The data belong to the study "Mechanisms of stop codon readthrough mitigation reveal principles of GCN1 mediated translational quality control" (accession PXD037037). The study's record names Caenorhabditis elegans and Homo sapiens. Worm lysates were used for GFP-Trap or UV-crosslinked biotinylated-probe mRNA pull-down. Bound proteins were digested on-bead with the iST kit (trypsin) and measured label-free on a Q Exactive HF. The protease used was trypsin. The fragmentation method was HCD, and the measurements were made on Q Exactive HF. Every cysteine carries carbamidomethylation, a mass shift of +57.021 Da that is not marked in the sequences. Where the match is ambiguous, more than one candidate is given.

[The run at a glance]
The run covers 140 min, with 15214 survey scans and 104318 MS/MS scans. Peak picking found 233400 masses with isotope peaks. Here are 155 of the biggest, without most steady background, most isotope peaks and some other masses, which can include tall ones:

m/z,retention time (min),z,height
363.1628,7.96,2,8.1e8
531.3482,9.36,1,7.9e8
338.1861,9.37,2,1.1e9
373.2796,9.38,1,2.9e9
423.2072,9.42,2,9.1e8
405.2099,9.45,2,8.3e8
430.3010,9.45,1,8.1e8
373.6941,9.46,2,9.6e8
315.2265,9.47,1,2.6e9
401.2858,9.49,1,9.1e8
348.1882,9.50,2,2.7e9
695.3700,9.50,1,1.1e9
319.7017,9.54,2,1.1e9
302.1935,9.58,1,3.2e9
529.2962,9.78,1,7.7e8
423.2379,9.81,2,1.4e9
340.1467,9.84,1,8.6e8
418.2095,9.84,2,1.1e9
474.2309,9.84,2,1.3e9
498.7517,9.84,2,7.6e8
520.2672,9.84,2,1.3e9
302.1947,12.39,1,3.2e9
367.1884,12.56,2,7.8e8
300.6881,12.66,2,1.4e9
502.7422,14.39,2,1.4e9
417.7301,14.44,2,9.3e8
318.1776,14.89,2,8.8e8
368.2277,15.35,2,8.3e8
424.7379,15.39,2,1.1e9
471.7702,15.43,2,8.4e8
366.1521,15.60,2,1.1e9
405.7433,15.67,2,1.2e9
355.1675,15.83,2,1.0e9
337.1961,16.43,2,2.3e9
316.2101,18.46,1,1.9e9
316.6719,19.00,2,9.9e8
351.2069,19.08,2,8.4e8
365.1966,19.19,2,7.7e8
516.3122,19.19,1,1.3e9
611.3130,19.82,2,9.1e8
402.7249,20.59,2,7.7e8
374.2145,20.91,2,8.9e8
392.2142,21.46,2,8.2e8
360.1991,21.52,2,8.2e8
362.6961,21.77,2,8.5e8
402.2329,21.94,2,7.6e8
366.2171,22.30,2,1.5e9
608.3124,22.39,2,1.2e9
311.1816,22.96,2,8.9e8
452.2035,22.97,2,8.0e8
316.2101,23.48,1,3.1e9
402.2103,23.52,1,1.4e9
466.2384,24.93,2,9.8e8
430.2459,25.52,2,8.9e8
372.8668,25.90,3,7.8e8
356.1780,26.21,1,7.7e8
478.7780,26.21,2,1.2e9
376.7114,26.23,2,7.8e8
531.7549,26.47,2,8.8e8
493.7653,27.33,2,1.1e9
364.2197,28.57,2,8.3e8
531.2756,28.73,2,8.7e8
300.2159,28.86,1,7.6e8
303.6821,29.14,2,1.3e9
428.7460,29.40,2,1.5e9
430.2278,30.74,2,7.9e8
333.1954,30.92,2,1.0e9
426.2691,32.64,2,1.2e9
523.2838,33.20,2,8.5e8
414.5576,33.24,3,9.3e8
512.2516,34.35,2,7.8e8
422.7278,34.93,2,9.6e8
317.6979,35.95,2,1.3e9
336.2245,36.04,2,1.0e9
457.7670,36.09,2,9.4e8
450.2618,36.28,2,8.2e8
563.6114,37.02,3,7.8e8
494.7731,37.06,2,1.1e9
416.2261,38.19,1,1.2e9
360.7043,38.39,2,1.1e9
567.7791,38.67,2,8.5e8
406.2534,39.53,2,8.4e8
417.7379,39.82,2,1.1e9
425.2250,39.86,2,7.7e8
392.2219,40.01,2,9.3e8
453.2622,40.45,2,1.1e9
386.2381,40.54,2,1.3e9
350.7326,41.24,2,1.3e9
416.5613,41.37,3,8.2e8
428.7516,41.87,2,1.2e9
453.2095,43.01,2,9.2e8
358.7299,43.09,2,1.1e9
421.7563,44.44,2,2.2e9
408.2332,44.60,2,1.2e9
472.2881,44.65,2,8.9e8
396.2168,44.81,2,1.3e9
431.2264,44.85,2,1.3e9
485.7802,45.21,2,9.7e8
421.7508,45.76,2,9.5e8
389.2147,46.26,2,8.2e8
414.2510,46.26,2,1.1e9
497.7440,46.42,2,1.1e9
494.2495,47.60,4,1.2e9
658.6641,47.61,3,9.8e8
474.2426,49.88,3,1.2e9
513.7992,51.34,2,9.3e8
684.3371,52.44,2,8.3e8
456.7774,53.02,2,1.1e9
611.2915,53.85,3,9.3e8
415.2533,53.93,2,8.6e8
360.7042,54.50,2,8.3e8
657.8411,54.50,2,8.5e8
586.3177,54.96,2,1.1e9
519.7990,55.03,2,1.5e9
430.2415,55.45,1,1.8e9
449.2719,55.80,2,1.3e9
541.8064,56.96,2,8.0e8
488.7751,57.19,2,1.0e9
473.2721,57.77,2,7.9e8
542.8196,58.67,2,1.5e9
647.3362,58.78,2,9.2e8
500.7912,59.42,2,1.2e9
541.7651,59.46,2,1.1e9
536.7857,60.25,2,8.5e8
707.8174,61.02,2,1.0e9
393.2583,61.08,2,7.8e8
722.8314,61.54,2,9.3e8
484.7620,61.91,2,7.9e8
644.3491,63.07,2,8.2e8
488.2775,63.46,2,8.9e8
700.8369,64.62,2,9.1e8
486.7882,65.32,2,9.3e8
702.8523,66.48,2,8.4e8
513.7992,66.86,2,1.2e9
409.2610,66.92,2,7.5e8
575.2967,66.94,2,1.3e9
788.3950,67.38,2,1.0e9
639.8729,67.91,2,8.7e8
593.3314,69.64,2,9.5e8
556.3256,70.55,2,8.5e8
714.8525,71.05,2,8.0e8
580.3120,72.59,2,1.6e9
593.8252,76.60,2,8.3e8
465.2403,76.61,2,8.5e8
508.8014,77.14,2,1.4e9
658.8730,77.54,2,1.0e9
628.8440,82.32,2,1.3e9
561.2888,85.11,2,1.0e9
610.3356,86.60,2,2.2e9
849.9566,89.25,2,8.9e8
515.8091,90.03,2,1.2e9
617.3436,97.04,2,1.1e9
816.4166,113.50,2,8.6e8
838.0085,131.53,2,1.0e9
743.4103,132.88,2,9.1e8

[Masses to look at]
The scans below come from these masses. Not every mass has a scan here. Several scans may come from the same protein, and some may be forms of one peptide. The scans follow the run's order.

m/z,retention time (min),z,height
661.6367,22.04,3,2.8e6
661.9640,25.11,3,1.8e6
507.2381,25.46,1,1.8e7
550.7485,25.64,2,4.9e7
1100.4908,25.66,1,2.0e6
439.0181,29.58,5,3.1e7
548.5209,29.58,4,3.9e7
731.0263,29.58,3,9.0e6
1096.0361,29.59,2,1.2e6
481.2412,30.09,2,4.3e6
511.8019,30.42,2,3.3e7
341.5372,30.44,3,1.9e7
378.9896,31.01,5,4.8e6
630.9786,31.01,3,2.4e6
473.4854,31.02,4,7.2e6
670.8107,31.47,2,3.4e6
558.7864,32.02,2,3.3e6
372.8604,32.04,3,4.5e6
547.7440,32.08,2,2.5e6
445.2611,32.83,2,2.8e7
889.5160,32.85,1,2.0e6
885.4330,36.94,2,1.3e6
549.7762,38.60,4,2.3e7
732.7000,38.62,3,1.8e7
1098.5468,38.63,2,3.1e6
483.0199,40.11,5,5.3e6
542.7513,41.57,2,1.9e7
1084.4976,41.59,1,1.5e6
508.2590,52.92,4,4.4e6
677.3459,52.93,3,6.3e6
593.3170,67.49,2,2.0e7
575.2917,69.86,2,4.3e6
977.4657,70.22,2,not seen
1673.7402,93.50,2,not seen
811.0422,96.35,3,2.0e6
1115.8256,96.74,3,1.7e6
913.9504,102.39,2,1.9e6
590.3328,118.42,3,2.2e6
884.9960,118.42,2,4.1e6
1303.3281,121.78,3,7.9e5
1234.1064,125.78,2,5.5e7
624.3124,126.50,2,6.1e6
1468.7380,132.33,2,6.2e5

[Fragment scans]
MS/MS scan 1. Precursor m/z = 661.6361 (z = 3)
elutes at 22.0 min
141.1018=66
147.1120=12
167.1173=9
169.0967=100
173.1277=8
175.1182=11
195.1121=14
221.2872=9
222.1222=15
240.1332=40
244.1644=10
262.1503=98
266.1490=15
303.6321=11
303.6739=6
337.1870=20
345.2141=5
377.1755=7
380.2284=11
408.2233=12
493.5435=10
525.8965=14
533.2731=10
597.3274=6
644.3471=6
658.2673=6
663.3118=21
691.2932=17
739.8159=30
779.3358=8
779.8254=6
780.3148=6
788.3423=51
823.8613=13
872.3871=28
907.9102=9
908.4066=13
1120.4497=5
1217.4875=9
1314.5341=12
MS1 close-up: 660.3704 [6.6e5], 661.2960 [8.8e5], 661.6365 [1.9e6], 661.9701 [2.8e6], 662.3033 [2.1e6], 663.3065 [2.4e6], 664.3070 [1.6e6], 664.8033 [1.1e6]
Peptide: APAPAPPPSGSTSCGDRDSR [almost certain]
Fragment assignments:
ion	m/z
a2	141.1018
internal PP-28	167.1173
b2	169.0967
y1	175.1182
internal PP	195.1121
b3-18	222.1222
b3	240.1332
y2	262.1503
internal PAP	266.1490
b4	337.1870
y3	377.1755
a5	380.2284
b5	408.2233
y4	533.2731
y13^2	691.2932
y14^2	739.8159
y15-18^2	779.3358
y15-17^2	779.8254
y15^2	788.3423
y16^2	823.8613
y17^2	872.3871
y18^2	907.9102
y18^2+i	908.4066

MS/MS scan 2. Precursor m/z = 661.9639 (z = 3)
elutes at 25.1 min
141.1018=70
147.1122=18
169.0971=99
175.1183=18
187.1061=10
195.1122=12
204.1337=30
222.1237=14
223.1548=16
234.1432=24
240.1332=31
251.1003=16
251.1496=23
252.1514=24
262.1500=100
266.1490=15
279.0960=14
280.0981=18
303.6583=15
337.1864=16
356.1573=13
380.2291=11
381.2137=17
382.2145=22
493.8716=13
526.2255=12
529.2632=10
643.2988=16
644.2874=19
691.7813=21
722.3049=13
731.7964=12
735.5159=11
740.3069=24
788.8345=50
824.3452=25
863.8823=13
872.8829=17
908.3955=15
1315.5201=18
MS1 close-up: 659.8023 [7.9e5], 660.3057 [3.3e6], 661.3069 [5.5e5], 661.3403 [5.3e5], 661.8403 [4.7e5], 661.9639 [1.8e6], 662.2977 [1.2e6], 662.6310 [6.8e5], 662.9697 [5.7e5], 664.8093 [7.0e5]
Peptide: not identified

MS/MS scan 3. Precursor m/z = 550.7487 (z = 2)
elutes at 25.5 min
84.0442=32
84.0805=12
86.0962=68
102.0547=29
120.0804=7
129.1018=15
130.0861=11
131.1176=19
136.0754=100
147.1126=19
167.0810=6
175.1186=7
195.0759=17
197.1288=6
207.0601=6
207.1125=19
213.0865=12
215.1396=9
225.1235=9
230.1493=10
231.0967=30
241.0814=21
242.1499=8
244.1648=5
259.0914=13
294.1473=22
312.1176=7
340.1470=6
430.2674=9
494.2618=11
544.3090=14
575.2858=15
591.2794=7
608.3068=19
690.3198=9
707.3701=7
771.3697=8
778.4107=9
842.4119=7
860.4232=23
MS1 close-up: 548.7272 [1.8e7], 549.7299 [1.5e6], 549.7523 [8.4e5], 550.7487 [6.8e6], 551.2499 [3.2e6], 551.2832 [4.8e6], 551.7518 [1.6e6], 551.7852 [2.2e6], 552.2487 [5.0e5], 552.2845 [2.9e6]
Peptide: EEAYNSLM(+15.99)K [almost certain]
Fragment assignments:
ion	m/z
imm. E-18	84.0442
imm. K-17	84.0805
imm. L/I	86.0962
a1	102.0547
y1-18	129.1018
y1-17	130.0861
imm. Y	136.0754
y1	147.1126
y2-64	230.1493
a2	231.0967
b2-18	241.0814
b2	259.0914
y2	294.1473
b3-18	312.1176
y4-64	430.2674
y4	494.2618
y5-64	544.3090
y5-17	591.2794
y5	608.3068
y6-64	707.3701
y6	771.3697
y7-64	778.4107
y7	842.4119

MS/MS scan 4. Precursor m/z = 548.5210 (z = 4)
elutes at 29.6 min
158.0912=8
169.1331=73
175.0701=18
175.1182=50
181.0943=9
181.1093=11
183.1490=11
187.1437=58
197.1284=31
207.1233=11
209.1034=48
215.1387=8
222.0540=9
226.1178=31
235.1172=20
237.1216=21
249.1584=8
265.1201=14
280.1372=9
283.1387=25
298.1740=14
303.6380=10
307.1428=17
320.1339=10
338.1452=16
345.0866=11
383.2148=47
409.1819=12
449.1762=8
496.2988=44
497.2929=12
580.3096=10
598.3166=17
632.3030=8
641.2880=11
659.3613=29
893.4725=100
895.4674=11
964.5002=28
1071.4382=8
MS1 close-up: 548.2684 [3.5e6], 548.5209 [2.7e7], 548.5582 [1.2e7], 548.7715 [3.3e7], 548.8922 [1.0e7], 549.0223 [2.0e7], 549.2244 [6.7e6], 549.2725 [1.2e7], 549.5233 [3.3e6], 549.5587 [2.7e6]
Peptide: GDKPVTYEEAHAPHYIAHR [highly likely]
Fragment assignments:
ion	m/z
y1-17	158.0912
internal PV-28	169.1331
y1	175.1182
internal AH-28	181.1093
internal PV	197.1284
internal PH-28	207.1233
internal AH	209.1034
internal PH	235.1172
internal TY-28	237.1216
internal TY	265.1201
b3-18	283.1387
internal PVT	298.1740
internal EAH-18	320.1339
internal EAH	338.1452
y3	383.2148
internal EAHA	409.1819
y4	496.2988
b6-18	580.3096
b6	598.3166
b12-17^2	641.2880
y5	659.3613
y7	893.4725

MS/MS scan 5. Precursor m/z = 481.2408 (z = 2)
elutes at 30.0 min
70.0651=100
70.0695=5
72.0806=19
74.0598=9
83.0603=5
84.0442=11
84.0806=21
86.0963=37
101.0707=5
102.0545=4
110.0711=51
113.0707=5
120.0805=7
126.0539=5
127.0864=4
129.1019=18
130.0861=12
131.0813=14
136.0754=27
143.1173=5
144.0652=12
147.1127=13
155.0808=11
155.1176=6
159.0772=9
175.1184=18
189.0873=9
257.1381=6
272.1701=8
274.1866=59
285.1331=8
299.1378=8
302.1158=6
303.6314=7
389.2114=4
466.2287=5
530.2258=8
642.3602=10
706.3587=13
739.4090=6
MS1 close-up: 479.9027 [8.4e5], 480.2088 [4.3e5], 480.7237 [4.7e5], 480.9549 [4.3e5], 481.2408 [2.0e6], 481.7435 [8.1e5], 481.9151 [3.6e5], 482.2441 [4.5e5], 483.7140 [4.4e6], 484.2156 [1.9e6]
Peptide: ASPGM(+15.99)IDVR [almost certain]
Fragment assignments:
ion	m/z
imm. P	70.0651
imm. V	72.0806
imm. L/I	86.0963
internal PG-28	127.0864
a2	131.0813
internal PG	155.0808
b2	159.0772
y1	175.1184
y2	274.1866
internal PGM(+15.99)	302.1158
y3	389.2114
internal PGM(+15.99)ID	530.2258
y6	706.3587
y7-64	739.4090

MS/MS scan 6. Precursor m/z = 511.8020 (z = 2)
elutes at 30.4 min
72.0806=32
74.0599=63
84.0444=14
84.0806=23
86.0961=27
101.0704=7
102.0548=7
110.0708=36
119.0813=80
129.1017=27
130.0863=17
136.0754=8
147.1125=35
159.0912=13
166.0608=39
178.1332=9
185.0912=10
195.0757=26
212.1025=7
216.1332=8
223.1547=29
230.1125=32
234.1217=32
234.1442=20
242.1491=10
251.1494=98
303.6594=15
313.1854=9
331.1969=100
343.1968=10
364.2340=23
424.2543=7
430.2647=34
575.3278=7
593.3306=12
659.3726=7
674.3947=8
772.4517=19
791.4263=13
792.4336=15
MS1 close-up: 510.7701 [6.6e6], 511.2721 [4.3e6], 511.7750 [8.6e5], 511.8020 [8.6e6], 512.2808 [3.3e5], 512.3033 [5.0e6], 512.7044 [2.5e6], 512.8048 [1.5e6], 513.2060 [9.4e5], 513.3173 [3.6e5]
Peptide: LHLQTVPSK [almost certain]
Fragment assignments:
ion	m/z
imm. V	72.0806
imm. T	74.0599
imm. Q-17	84.0444
imm. K-17	84.0806
imm. L/I	86.0961
imm. Q	101.0704
imm. H	110.0708
y1-18	129.1017
y1-17	130.0863
y1	147.1125
internal PS	185.0912
internal QT-18	212.1025
y2-18	216.1332
a2	223.1547
internal QT	230.1125
y2	234.1442
internal LQ	242.1491
b2	251.1494
y3-18	313.1854
y3	331.1969
internal LQT	343.1968
b3	364.2340
y4	430.2647
b5-18	575.3278
y6	659.3726
b6-18	674.3947
y7	772.4517

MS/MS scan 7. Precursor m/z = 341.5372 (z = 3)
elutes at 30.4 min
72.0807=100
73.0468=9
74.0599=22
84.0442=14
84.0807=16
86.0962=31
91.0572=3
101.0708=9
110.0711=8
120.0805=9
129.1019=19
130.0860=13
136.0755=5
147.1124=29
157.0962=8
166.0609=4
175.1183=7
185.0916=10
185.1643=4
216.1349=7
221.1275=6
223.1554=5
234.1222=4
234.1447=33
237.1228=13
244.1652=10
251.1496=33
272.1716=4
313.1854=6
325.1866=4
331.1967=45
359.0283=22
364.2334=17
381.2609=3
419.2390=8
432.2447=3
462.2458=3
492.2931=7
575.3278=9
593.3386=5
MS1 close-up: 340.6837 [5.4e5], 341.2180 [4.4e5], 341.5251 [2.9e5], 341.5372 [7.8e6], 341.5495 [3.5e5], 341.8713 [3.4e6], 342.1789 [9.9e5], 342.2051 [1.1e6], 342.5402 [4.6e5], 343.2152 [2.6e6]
Same neutral mass as scan 6, at another charge and at about the same time. The peaks in common include that scan's b2, b3, y1, y2 and y3.
Peptide: LHLQTVPSK [almost certain]
Fragment assignments:
ion	m/z
imm. V	72.0807
y1^2	74.0599
imm. Q-17	84.0442
imm. K-17	84.0807
imm. L/I	86.0962
imm. Q	101.0708
imm. H	110.0711
y1-18	129.1019
y1-17	130.0860
y1	147.1124
y3-18^2	157.0962
internal PS	185.0916
y2-18	216.1349
a2	223.1554
y2	234.1447
b2	251.1496
y3-18	313.1854
y3	331.1967
b3	364.2334
b4	492.2931
b5-18	575.3278
b5	593.3386

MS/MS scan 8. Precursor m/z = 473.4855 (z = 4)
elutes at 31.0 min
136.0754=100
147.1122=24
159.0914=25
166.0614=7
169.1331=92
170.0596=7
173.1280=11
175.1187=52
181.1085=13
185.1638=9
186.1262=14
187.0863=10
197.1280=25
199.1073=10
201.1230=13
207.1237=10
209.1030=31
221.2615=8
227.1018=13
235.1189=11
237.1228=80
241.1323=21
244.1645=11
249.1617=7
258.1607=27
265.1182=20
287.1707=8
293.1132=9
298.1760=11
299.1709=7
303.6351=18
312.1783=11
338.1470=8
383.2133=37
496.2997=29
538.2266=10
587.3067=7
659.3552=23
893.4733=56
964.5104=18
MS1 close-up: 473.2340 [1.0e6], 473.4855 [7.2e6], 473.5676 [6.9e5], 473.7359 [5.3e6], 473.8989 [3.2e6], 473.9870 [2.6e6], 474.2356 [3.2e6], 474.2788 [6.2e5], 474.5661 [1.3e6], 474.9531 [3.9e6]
Relative to scan 4, the neutral mass is about 300.14 Da lighter. Shared peaks include scan 4's y1, y3, y4, y5 and y7. Shifted by that mass: that scan's b6 to 298.1760 (b3 here).
Peptide: PVTYEEAHAPHYIAHR [almost certain]
Fragment assignments:
ion	m/z
imm. Y	136.0754
a2	169.1331
internal VT-28	173.1280
y1	175.1187
internal AH-28	181.1085
b2	197.1280
internal VT	201.1230
internal PH-28	207.1237
internal AH	209.1030
internal PH	235.1189
internal TY-28	237.1228
internal TY	265.1182
internal YE	293.1132
b3	298.1760
y2	312.1783
internal EAH	338.1470
y3	383.2133
y4	496.2997
y5	659.3552
y7	893.4733
y8	964.5104

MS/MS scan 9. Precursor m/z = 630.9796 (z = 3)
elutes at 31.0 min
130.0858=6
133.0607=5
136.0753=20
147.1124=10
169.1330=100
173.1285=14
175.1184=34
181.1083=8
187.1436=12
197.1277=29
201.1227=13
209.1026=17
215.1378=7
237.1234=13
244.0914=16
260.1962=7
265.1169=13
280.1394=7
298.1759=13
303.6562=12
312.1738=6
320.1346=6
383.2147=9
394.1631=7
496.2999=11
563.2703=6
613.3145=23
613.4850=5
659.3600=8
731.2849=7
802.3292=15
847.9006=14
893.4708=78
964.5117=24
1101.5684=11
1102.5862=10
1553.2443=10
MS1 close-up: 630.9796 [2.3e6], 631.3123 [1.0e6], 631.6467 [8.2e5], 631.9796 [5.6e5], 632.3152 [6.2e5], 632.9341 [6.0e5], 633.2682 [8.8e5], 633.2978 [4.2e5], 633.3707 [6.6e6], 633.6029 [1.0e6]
Same neutral mass as scan 8, in a different charge state and at about the same time. Recurring here: scan 8's b3, y1, y2, y3, y4, y5, y7 and y8.
Peptide: PVTYEEAHAPHYIAHR [almost certain]
Fragment assignments:
ion	m/z
imm. Y	136.0753
a2	169.1330
internal VT-28	173.1285
y1	175.1184
internal AH-28	181.1083
b2	197.1277
internal VT	201.1227
internal AH	209.1026
internal TY-28	237.1234
internal TY	265.1169
internal AHA	280.1394
b3	298.1759
y2	312.1738
y3	383.2147
y4	496.2999
y5	659.3600
y14^2	847.9006
y7	893.4708
y8	964.5117
y9	1101.5684

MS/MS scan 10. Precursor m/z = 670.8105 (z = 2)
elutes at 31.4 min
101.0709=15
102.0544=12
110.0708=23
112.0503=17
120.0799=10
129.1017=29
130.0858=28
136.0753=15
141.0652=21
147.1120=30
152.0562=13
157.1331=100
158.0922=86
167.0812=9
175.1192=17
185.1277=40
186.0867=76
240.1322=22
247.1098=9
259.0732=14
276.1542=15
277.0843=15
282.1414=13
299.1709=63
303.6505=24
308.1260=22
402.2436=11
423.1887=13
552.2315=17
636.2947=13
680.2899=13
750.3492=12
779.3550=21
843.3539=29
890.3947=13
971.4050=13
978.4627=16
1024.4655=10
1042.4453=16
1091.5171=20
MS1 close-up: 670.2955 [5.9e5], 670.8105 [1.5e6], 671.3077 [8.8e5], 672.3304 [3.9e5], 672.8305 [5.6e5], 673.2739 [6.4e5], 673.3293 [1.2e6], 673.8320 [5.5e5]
Peptide: NALAQYQEM(+15.99)EK [almost certain]
Fragment assignments:
ion	m/z
imm. Q	101.0709
imm. E	102.0544
y1-18	129.1017
y1-17	130.0858
imm. Y	136.0753
y1	147.1120
internal AL-28	157.1331
a2	158.0922
internal AL	185.1277
b2	186.0867
internal EM(+15.99)-18	259.0732
y2	276.1542
internal EM(+15.99)	277.0843
b3-17	282.1414
b3	299.1709
y3	423.1887
y4	552.2315
y5	680.2899
y6-64	779.3550
y6	843.3539
y7	971.4050
y8	1042.4453

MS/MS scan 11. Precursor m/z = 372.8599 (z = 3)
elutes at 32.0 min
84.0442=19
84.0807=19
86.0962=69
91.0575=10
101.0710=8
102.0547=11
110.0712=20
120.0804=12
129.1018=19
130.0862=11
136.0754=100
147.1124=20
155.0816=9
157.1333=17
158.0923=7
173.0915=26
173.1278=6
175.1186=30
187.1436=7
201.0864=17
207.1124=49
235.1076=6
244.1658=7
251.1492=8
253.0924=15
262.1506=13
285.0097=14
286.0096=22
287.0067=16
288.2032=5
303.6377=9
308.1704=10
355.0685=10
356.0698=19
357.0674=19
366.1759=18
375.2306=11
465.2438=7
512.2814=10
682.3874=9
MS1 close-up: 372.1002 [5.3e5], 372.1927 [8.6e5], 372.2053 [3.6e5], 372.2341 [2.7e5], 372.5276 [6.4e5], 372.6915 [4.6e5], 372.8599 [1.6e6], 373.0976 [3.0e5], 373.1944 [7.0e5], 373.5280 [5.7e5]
Peptide: AYAEAVHLDK [almost certain]
Fragment assignments:
ion	m/z
imm. E-18	84.0442
imm. K-17	84.0807
imm. L/I	86.0962
imm. E	102.0547
imm. H	110.0712
y1-18	129.1018
y1-17	130.0862
imm. Y	136.0754
y1	147.1124
internal AE-28	173.0915
internal AE	201.0864
a2	207.1124
b2	235.1076
internal HL	251.1492
internal AVH	308.1704
internal HLD	366.1759
internal VHLD	465.2438
y4	512.2814
y6	682.3874

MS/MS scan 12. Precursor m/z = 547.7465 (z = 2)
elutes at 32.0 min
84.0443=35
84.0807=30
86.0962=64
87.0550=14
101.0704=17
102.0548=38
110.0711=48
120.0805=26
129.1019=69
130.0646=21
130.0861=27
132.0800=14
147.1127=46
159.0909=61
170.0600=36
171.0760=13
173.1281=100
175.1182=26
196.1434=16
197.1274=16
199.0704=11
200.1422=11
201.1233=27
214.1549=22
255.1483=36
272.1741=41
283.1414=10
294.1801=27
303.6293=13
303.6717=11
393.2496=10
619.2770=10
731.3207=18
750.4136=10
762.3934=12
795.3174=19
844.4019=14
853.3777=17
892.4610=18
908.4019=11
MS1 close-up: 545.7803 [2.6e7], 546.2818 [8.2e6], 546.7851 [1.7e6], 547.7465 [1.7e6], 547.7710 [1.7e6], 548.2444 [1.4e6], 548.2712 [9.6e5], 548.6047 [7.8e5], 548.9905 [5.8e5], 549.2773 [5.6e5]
Peptide: WLDQEM(+15.99)EK [highly likely]
Fragment assignments:
ion	m/z
imm. E-18	84.0443
imm. K-17	84.0807
imm. L/I	86.0962
imm. Q	101.0704
imm. E	102.0548
y1-18	129.1019
y1-17	130.0861
y1	147.1127
imm. W	159.0909
a2	272.1741
y6-64	731.3207
y6	795.3174
y7-64	844.4019
y7	908.4019

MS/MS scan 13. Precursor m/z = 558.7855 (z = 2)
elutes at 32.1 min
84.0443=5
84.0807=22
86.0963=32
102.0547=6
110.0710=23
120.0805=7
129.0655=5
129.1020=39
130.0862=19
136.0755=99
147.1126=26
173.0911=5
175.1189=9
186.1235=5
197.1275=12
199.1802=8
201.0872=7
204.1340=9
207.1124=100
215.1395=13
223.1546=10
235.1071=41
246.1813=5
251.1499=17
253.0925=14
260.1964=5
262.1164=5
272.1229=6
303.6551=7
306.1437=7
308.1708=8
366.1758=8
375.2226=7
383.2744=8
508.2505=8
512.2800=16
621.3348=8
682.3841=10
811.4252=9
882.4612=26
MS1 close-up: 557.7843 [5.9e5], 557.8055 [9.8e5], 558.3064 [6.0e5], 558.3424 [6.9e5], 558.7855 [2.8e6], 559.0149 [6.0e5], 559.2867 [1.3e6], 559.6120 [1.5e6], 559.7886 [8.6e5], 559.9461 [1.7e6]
Same neutral mass as scan 11, in a different charge state and at about the same time. The peaks in common include that scan's b2, y1, y4 and y6.
Peptide: AYAEAVHLDK [almost certain]
Fragment assignments:
ion	m/z
imm. E-18	84.0443
imm. K-17	84.0807
imm. L/I	86.0963
imm. E	102.0547
imm. H	110.0710
y1-18	129.1020
y1-17	130.0862
imm. Y	136.0755
y1	147.1126
internal AE-28	173.0911
internal AE	201.0872
a2	207.1124
internal HL-28	223.1546
b2	235.1071
internal HL	251.1499
internal AEA	272.1229
b3	306.1437
internal AVH	308.1708
internal HLD	366.1758
y3	375.2226
y4	512.2800
y6	682.3841
y7	811.4252
y8	882.4612

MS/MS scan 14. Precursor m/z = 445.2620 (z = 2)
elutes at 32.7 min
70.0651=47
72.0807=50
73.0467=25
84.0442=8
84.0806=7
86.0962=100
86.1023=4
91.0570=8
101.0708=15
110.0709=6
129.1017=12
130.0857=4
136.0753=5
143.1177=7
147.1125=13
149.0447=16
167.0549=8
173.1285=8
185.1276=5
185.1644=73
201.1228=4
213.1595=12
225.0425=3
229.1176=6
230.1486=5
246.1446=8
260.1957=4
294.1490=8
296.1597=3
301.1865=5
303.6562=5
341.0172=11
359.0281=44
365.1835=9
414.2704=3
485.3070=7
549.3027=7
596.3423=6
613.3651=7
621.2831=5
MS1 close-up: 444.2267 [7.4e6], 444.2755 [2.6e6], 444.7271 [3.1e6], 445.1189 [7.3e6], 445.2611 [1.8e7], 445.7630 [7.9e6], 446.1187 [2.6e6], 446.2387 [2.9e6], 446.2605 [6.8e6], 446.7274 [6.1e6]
Peptide: VIQALAM(+15.99)K [almost certain]
Fragment assignments:
ion	m/z
imm. V	72.0807
imm. Q-17	84.0442
imm. K-17	84.0806
imm. L/I	86.0962
imm. Q	101.0708
y1-18	129.1017
y1-17	130.0857
y1	147.1125
internal AL	185.1276
a2	185.1644
b2	213.1595
y2-64	230.1486
y2	294.1490
y3-64	301.1865
y3	365.1835
y4-64	414.2704
y5-64	485.3070
y5	549.3027
y6-64	613.3651

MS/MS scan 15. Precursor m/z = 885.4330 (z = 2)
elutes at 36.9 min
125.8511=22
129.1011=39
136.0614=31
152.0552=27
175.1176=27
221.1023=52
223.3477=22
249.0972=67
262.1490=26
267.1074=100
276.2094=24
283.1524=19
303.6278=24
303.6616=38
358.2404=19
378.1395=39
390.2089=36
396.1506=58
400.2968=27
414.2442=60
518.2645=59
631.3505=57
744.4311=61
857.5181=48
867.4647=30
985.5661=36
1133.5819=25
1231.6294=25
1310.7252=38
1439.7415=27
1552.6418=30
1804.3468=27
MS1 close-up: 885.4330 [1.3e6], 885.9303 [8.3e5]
Peptide: EHEQNM(+15.99)QLLLQQSR [almost certain]
Fragment assignments:
ion	m/z
y1	175.1176
b2-18	249.0972
y2	262.1490
b2	267.1074
b3-18	378.1395
y3	390.2089
b3	396.1506
y4	518.2645
y5	631.3505
y6	744.4311
y7	857.5181
y8	985.5661

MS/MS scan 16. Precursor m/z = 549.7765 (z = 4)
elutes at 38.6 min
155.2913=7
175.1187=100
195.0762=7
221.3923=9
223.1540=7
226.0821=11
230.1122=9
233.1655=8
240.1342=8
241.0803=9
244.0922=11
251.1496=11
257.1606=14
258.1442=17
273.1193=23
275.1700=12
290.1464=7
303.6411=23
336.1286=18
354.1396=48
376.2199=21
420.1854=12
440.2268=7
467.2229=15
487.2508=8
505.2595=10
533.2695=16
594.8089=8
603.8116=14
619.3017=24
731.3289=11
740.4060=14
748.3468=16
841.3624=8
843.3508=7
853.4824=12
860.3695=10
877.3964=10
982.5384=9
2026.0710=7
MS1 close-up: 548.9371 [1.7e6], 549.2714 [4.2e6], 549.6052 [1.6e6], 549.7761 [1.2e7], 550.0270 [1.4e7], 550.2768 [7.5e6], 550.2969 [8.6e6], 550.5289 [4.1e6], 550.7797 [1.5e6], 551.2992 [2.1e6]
Peptide: SEHLSVRPQTALEENETQK [almost certain]
Fragment assignments:
ion	m/z
internal HL-28	223.1540
internal EN-18	226.0821
internal QT	230.1122
internal EN	244.0922
internal HL	251.1496
y2-18	257.1606
y2-17	258.1442
y2	275.1700
b3-18	336.1286
b3	354.1396
y3	376.2199
b4	467.2229
y4-18	487.2508
y4	505.2595
b11-18^2	594.8089
b11^2	603.8116
y5	619.3017
y6	748.3468

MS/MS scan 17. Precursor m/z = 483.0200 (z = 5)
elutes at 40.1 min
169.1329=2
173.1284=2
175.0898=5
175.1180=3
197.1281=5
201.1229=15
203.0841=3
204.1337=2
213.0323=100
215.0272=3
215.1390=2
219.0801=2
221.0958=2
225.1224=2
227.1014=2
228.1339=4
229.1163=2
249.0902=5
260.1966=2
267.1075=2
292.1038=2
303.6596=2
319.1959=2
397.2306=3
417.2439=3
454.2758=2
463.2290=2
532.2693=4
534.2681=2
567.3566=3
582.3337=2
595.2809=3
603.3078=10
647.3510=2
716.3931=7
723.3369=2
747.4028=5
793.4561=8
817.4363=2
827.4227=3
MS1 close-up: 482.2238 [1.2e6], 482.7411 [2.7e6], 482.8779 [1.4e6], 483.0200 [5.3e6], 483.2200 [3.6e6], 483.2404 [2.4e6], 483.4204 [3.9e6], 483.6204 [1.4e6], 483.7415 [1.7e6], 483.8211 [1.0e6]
Peptide: LNHWM(+15.99)QEVDTYCTNDNIIK as its M+1 isotope [about even]
Fragment assignments:
ion	m/z
b2	228.1339
y2	260.1966
y6	716.3931
y7	817.4363

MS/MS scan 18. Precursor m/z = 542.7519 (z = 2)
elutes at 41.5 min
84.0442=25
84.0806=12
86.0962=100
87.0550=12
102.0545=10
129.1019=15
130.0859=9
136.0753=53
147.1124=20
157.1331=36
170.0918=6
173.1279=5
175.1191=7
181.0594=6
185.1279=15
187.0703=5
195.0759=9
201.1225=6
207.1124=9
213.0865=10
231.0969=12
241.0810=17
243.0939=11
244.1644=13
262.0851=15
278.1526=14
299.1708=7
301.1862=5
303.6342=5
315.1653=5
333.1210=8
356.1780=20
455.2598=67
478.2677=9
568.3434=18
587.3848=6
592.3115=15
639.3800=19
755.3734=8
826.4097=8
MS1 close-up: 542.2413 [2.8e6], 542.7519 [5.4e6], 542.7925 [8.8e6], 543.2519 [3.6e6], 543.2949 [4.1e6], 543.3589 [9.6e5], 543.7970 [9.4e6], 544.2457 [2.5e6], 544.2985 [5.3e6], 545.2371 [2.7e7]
Relative to scan 3, the neutral mass is about 15.99 Da lighter. The peaks in common include that scan's y1. Moved by the same mass: that scan's y2 to 278.1526, y4 to 478.2677, y5 to 592.3115, y6 to 755.3734, y7 to 826.4097.
Peptide: EEAYNSLMK [almost certain]
Fragment assignments:
ion	m/z
imm. E-18	84.0442
imm. K-17	84.0806
imm. L/I	86.0962
imm. N	87.0550
a1	102.0545
y1-18	129.1019
y1-17	130.0859
imm. Y	136.0753
y1	147.1124
internal SL-28	173.1279
internal SL	201.1225
a2	231.0969
b2-18	241.0810
y2	278.1526
internal NSL	315.1653
y4	478.2677
y5	592.3115
y6	755.3734
y7	826.4097

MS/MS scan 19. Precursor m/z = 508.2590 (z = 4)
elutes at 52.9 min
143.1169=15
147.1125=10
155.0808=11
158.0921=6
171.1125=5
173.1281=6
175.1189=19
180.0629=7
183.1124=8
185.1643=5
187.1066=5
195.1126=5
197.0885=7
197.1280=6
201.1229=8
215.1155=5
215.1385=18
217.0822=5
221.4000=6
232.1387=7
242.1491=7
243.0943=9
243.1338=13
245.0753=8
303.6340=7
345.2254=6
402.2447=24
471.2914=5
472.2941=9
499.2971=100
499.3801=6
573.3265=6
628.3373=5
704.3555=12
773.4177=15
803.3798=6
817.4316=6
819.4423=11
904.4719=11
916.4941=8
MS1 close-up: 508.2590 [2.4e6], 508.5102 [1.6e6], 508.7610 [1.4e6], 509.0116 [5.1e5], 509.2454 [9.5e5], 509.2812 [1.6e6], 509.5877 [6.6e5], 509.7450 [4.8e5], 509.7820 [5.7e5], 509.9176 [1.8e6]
Peptide: ELLHGHQSCLQVEPGLGR [highly likely]
Fragment assignments:
ion	m/z
internal GL-28	143.1169
internal PG	155.0808
y1-17	158.0921
internal GL	171.1125
y1	175.1189
y2-17	215.1155
a2	215.1385
y2	232.1387
internal LQ	242.1491
b2	243.1338
y3	345.2254
y4	402.2447
y5	499.2971
y6	628.3373

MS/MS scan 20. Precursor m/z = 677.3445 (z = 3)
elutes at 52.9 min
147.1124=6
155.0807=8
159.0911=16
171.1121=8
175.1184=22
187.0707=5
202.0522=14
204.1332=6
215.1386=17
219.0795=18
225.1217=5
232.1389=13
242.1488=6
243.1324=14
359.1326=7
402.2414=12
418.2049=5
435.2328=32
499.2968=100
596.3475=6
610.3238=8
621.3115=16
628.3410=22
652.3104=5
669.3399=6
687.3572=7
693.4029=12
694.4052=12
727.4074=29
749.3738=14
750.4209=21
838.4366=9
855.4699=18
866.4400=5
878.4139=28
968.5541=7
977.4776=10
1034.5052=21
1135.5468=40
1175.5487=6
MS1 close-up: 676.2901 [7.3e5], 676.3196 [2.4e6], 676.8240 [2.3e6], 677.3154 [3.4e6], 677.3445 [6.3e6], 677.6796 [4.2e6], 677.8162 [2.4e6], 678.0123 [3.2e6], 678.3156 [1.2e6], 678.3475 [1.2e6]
The same neutral mass as scan 19, in a different charge state and at about the same time. Recurring here: that scan's b2, y1, y2, y4, y5 and y6.
Peptide: ELLHGHQSCLQVEPGLGR [almost certain]
Fragment assignments:
ion	m/z
internal PG	155.0807
internal GL	171.1121
y1	175.1184
a2	215.1386
b2-18	225.1217
y2	232.1389
internal LQ	242.1488
b2	243.1324
y4	402.2414
y5	499.2968
y6-18	610.3238
y6	628.3410
b11^2	652.3104
b6-18	669.3399
b6	687.3572
y7	727.4074
y8-17	838.4366
y8	855.4699
y9	968.5541
b10	1175.5487

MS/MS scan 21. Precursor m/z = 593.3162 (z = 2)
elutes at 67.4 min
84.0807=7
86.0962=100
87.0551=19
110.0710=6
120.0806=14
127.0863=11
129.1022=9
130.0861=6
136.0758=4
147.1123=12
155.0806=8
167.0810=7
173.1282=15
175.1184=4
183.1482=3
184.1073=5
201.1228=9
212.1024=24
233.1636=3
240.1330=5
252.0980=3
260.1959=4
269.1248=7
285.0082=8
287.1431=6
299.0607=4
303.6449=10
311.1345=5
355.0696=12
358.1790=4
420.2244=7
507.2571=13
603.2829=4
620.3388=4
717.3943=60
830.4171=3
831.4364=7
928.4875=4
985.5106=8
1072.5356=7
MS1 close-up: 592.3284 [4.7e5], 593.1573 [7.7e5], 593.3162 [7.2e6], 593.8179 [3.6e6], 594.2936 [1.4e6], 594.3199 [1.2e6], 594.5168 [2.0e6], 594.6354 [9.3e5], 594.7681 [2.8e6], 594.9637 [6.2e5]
Peptide: ISGPNPLSCLK [almost certain]
Fragment assignments:
ion	m/z
imm. K-17	84.0807
imm. L/I	86.0962
imm. N	87.0551
internal GP-28	127.0863
y1-18	129.1022
y1-17	130.0861
y1	147.1123
internal GP	155.0806
a2	173.1282
internal PN-28	184.1073
b2	201.1228
internal PN	212.1024
b3-18	240.1330
y2	260.1959
internal GPN	269.1248
y3	420.2244
y4	507.2571
y5	620.3388
y6	717.3943
y7	831.4364
y8	928.4875
y9	985.5106
y10	1072.5356

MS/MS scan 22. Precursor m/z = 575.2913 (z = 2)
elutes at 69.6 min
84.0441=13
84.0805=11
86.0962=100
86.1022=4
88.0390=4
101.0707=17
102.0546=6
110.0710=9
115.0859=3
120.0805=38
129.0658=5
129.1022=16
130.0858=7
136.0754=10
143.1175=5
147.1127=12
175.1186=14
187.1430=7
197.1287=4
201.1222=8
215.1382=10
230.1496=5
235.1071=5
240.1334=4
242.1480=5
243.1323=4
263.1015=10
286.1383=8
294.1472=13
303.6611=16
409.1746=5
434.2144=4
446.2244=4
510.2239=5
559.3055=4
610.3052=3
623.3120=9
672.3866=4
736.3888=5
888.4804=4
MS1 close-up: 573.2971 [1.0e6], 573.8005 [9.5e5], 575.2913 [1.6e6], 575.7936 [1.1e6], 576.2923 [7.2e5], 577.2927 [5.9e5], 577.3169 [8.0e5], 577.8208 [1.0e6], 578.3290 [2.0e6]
Peptide: DGLQLLTDM(+15.99)K [almost certain]
Fragment assignments:
ion	m/z
imm. Q-17	84.0441
imm. K-17	84.0805
imm. L/I	86.0962
a1	88.0390
imm. Q	101.0707
y1-18	129.1022
y1-17	130.0858
y1	147.1127
internal LT-28	187.1430
internal LT-18	197.1287
internal LT	215.1382
y2-64	230.1496
internal LQ	242.1480
b3	286.1383
y2	294.1472
y3	409.1746
y4-64	446.2244
y4	510.2239
y5-64	559.3055
y5	623.3120
y6	736.3888

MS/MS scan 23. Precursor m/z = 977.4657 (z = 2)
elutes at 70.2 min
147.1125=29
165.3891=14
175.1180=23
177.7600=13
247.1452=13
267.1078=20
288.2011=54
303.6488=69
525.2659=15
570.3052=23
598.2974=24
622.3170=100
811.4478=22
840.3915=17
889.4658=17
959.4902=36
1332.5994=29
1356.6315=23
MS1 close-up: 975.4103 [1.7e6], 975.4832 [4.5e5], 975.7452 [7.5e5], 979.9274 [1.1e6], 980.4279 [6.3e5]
Peptide: AFEHLGNALTYDPTNYK [highly likely]
Fragment assignments:
ion	m/z
y1	147.1125
internal EH	267.1078
y4	525.2659
a5	570.3052
b5	598.2974
y5	622.3170
b8	840.3915
b12	1332.5994
y12	1356.6315

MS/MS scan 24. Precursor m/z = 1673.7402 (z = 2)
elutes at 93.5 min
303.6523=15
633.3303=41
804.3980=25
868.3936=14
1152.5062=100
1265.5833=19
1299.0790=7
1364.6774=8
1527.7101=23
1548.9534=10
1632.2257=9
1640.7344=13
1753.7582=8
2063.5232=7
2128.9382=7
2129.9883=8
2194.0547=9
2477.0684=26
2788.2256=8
Peptide: GM(+15.99)QELGVHPDQETYTDYVIPCFDSVNSAR as its M+2 isotope [highly likely]
Fragment assignments:
ion	m/z
y6	633.3303
b8-64	804.3980
b8	868.3936
y10	1152.5062
y11	1265.5833
b22^2	1299.0790
y12	1364.6774
y13	1527.7101
p-64^2	1640.7344
b16-64	1753.7582
y21	2477.0684

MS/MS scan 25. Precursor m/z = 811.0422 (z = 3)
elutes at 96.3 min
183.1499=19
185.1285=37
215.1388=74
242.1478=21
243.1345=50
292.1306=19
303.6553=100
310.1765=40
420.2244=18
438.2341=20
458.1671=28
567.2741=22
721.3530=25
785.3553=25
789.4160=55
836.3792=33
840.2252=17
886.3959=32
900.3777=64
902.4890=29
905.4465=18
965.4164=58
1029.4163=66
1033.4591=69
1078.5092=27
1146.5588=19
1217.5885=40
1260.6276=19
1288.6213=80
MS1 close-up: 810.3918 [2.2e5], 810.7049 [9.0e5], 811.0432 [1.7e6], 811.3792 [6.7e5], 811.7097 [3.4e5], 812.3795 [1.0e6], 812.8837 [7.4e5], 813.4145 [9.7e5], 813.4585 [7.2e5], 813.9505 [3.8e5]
Peptide: LEEENRDFLAALEDAM(+15.99)EQYK as its M+1 isotope [almost certain]
Fragment assignments:
ion	m/z
internal LA	185.1285
a2	215.1388
b2	243.1345
internal QY	292.1306
y2	310.1765
y3-18	420.2244
y3	438.2341
y4	567.2741
y6-64	721.3530
y6	785.3553
y7-64	836.3792
b7	886.3959
y7	900.3777
y8-64	965.4164
y8	1029.4163
b8	1033.4591
y9-64	1078.5092
b9	1146.5588
b10	1217.5885
a11	1260.6276
b11	1288.6213

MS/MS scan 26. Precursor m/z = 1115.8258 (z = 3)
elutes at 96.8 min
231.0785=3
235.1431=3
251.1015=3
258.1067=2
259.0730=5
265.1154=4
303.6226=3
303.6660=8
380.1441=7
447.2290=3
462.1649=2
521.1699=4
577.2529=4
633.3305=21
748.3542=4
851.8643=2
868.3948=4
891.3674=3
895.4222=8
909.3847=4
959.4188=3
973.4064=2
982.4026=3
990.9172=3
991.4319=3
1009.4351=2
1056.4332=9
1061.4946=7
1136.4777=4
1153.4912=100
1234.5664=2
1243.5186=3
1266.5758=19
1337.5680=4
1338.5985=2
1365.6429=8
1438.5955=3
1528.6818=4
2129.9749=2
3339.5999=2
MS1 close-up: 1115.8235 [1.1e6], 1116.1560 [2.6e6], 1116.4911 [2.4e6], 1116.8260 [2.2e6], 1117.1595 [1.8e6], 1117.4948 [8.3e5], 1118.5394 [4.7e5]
Peptide: not identified

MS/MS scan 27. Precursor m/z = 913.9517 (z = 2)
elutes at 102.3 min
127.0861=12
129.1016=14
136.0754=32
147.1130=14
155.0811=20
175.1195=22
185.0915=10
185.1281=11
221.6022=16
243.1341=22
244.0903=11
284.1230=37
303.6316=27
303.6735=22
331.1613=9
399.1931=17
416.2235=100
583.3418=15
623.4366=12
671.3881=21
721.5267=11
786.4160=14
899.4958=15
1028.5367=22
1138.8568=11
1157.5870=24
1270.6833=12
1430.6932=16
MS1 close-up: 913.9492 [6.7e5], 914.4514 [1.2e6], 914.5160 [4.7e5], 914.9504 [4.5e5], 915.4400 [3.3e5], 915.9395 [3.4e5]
Peptide: GPELCLEELDAAIPGSR [almost certain]
Fragment assignments:
ion	m/z
a2	127.0861
b2	155.0811
y1	175.1195
internal AI	185.1281
internal EL	243.1341
b3	284.1230
y4-17	399.1931
y4	416.2235
y7	671.3881
y8	786.4160
y9	899.4958
y10	1028.5367
y11	1157.5870
y12	1270.6833
y13	1430.6932

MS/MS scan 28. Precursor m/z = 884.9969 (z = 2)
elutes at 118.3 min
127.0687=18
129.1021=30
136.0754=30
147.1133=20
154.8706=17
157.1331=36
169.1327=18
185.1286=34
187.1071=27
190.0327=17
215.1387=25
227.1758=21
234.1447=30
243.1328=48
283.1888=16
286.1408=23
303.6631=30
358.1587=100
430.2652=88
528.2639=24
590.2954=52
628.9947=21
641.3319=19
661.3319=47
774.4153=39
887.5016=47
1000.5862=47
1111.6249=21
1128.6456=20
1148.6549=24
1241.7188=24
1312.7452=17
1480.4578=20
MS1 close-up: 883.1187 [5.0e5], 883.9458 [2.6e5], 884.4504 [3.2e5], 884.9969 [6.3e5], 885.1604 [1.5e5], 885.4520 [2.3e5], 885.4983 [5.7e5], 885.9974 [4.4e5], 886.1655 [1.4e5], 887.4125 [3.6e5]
Peptide: LEDVALQILLACPVSK [almost certain]
Fragment assignments:
ion	m/z
y1-18	129.1021
y1	147.1133
internal AL-28	157.1331
internal AL	185.1286
internal VS	187.1071
a2	215.1387
internal IL	227.1758
y2	234.1447
b2	243.1328
internal DVA	286.1408
b3	358.1587
y4	430.2652
b5	528.2639
y5	590.2954
y6	661.3319
y7	774.4153
y8	887.5016
y9	1000.5862
y10-17	1111.6249
y10	1128.6456
y11	1241.7188
y12	1312.7452

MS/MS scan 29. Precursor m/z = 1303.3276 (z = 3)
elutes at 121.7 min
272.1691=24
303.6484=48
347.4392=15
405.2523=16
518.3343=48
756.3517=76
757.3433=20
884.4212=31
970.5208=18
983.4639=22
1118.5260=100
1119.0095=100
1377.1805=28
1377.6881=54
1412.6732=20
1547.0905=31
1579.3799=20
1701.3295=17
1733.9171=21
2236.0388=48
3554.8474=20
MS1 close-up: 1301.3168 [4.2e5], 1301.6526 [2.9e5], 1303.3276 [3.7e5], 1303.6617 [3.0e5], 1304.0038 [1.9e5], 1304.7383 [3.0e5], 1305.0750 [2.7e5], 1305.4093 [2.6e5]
Peptide: VSVEVVTAGGAALPPPLLPPGDSEIEEGEIVQPEEEPR as its M+1 isotope [about even]
Fragment assignments:
ion	m/z
y2	272.1691
internal LPPP	405.2523
internal PPPLL	518.3343
y6	756.3517
y7	884.4212
b11	970.5208
y8	983.4639
y20^2	1118.5260
y25^2	1377.1805
y25^2+i	1377.6881
y20	2236.0388

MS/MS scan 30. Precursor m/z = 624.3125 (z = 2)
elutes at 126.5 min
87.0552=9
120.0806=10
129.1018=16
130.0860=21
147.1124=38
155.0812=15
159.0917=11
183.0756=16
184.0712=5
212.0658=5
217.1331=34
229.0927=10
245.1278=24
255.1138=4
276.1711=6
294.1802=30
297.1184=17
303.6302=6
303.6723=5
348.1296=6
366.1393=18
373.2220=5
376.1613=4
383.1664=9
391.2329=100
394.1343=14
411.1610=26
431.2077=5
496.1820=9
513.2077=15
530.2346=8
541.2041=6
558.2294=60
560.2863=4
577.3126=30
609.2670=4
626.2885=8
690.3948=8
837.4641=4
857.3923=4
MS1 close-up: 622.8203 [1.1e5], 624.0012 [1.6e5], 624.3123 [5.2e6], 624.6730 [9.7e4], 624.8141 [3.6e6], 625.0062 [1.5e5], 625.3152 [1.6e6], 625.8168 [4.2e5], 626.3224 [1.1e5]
Peptide: unknown

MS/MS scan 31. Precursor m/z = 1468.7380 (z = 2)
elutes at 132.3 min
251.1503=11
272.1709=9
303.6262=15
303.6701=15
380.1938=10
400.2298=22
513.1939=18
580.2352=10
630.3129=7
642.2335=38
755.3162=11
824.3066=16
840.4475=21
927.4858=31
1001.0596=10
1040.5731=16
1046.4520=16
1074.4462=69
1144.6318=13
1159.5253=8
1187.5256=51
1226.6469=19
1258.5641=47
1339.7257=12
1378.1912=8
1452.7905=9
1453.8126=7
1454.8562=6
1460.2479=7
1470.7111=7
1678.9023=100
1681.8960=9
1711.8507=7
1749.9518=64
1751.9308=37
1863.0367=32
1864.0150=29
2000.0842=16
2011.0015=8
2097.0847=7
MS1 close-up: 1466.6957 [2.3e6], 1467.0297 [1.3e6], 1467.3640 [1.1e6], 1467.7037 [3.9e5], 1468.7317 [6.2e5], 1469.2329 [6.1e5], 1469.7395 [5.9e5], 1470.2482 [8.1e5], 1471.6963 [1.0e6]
Peptide: (-17.03)-QAPGNEDELHLAPELLWLSPLTEGAPR [almost certain]
Fragment assignments:
ion	m/z
internal LH	251.1503
y2	272.1709
internal ELH	380.1938
y4	400.2298
internal PGNED	513.1939
b6	580.2352
y6	630.3129
internal PGNEDE	642.2335
b8	824.3066
y8	840.4475
y9	927.4858
y10	1040.5731
a10	1046.4520
b10	1074.4462
b11	1187.5256
y11	1226.6469
b12	1258.5641
y12	1339.7257
p-17^2	1460.2479
y15	1678.9023
y16	1749.9518
y17	1863.0367
y18	2000.0842

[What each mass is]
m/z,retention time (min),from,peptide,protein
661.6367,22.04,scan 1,APAPAPPPSGSTSCGDRDSR,SCAF1
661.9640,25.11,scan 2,unknown,-
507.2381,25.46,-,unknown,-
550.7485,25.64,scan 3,EEAYNSLM(+15.99)K,LRPPRC
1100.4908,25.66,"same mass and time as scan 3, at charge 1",EEAYNSLM(+15.99)K,LRPPRC
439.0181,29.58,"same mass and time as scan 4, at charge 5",GDKPVTYEEAHAPHYIAHR,MRPS24
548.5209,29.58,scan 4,GDKPVTYEEAHAPHYIAHR,MRPS24
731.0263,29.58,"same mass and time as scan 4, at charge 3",GDKPVTYEEAHAPHYIAHR,MRPS24
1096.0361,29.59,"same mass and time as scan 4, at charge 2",GDKPVTYEEAHAPHYIAHR,MRPS24
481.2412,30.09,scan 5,ASPGM(+15.99)IDVR,KIF7
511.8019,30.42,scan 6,LHLQTVPSK,MRPS24
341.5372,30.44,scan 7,LHLQTVPSK,MRPS24
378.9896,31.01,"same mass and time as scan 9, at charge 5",PVTYEEAHAPHYIAHR,MRPS24
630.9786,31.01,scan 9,PVTYEEAHAPHYIAHR,MRPS24
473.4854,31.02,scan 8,PVTYEEAHAPHYIAHR,MRPS24
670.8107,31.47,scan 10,NALAQYQEM(+15.99)EK,BBS4
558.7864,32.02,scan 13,AYAEAVHLDK,BBS4
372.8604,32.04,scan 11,AYAEAVHLDK,BBS4
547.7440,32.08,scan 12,WLDQEM(+15.99)EK,KIF7
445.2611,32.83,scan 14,VIQALAM(+15.99)K,LRPPRC
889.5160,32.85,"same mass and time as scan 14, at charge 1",VIQALAM(+15.99)K,LRPPRC
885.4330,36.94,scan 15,EHEQNM(+15.99)QLLLQQSR,KIF7
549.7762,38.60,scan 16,SEHLSVRPQTALEENETQK,MRPS23
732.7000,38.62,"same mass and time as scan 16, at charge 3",SEHLSVRPQTALEENETQK,MRPS23
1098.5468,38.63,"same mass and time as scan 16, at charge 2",SEHLSVRPQTALEENETQK,MRPS23
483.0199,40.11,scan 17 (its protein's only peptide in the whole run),LNHWM(+15.99)QEVDTYCTNDNIIK as its M+1 isotope (uncertain),"rab-18, if the peptide is right (rests on one peptide)"
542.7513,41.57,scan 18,EEAYNSLMK,LRPPRC
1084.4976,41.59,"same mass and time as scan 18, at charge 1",EEAYNSLMK,LRPPRC
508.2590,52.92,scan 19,ELLHGHQSCLQVEPGLGR,KIF7
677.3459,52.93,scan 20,ELLHGHQSCLQVEPGLGR,KIF7
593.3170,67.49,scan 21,ISGPNPLSCLK,UTP23
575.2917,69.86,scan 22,DGLQLLTDM(+15.99)K,PTCD1
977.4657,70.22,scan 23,AFEHLGNALTYDPTNYK,BBS4
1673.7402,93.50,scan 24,GM(+15.99)QELGVHPDQETYTDYVIPCFDSVNSAR as its M+2 isotope,LRPPRC
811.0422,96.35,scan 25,LEEENRDFLAALEDAM(+15.99)EQYK as its M+1 isotope,KIF7
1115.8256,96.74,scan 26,unknown,-
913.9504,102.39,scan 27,GPELCLEELDAAIPGSR,KIF7
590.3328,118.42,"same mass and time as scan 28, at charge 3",LEDVALQILLACPVSK,LRPPRC
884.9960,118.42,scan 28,LEDVALQILLACPVSK,LRPPRC
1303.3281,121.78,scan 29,VSVEVVTAGGAALPPPLLPPGDSEIEEGEIVQPEEEPR as its M+1 isotope (uncertain),"SCAF1, if the peptide is right"
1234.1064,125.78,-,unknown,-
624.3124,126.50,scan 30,unknown,-
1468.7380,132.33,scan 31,(-17.03)-QAPGNEDELHLAPELLWLSPLTEGAPR,KIF7

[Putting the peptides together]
- Scans 3, 14, 18, 24 and 28: 4 peptides of Leucine-rich PPR motif-containing protein, mitochondrial (LRPPRC, P42704, Homo sapiens). These scans cover residues 350-365, 464-492, 1145-1152 and 1318-1326 of its 1394 residues.
- Scans 4, 6, 7, 8 and 9: 3 peptides of Small ribosomal subunit protein uS3m (MRPS24, Q96EL2, Homo sapiens). These scans cover residues 47-65 and 153-161 of its 167 residues.
- Scans 5, 12, 15, 19, 20, 25, 27 and 31: 7 peptides of Kinesin-like protein KIF7 (KIF7, Q2M1P5, Homo sapiens). These scans cover residues 29-46, 499-518, 663-679, 914-921, 1159-1172, 1234-1260 and 1331-1339 of its 1343 residues.
- Scans 10, 11, 13 and 23: 3 peptides of BBSome complex member BBS4 (BBS4, Q96RK4, Homo sapiens). These scans cover residues 221-237, 360-369 and 390-400 of its 519 residues.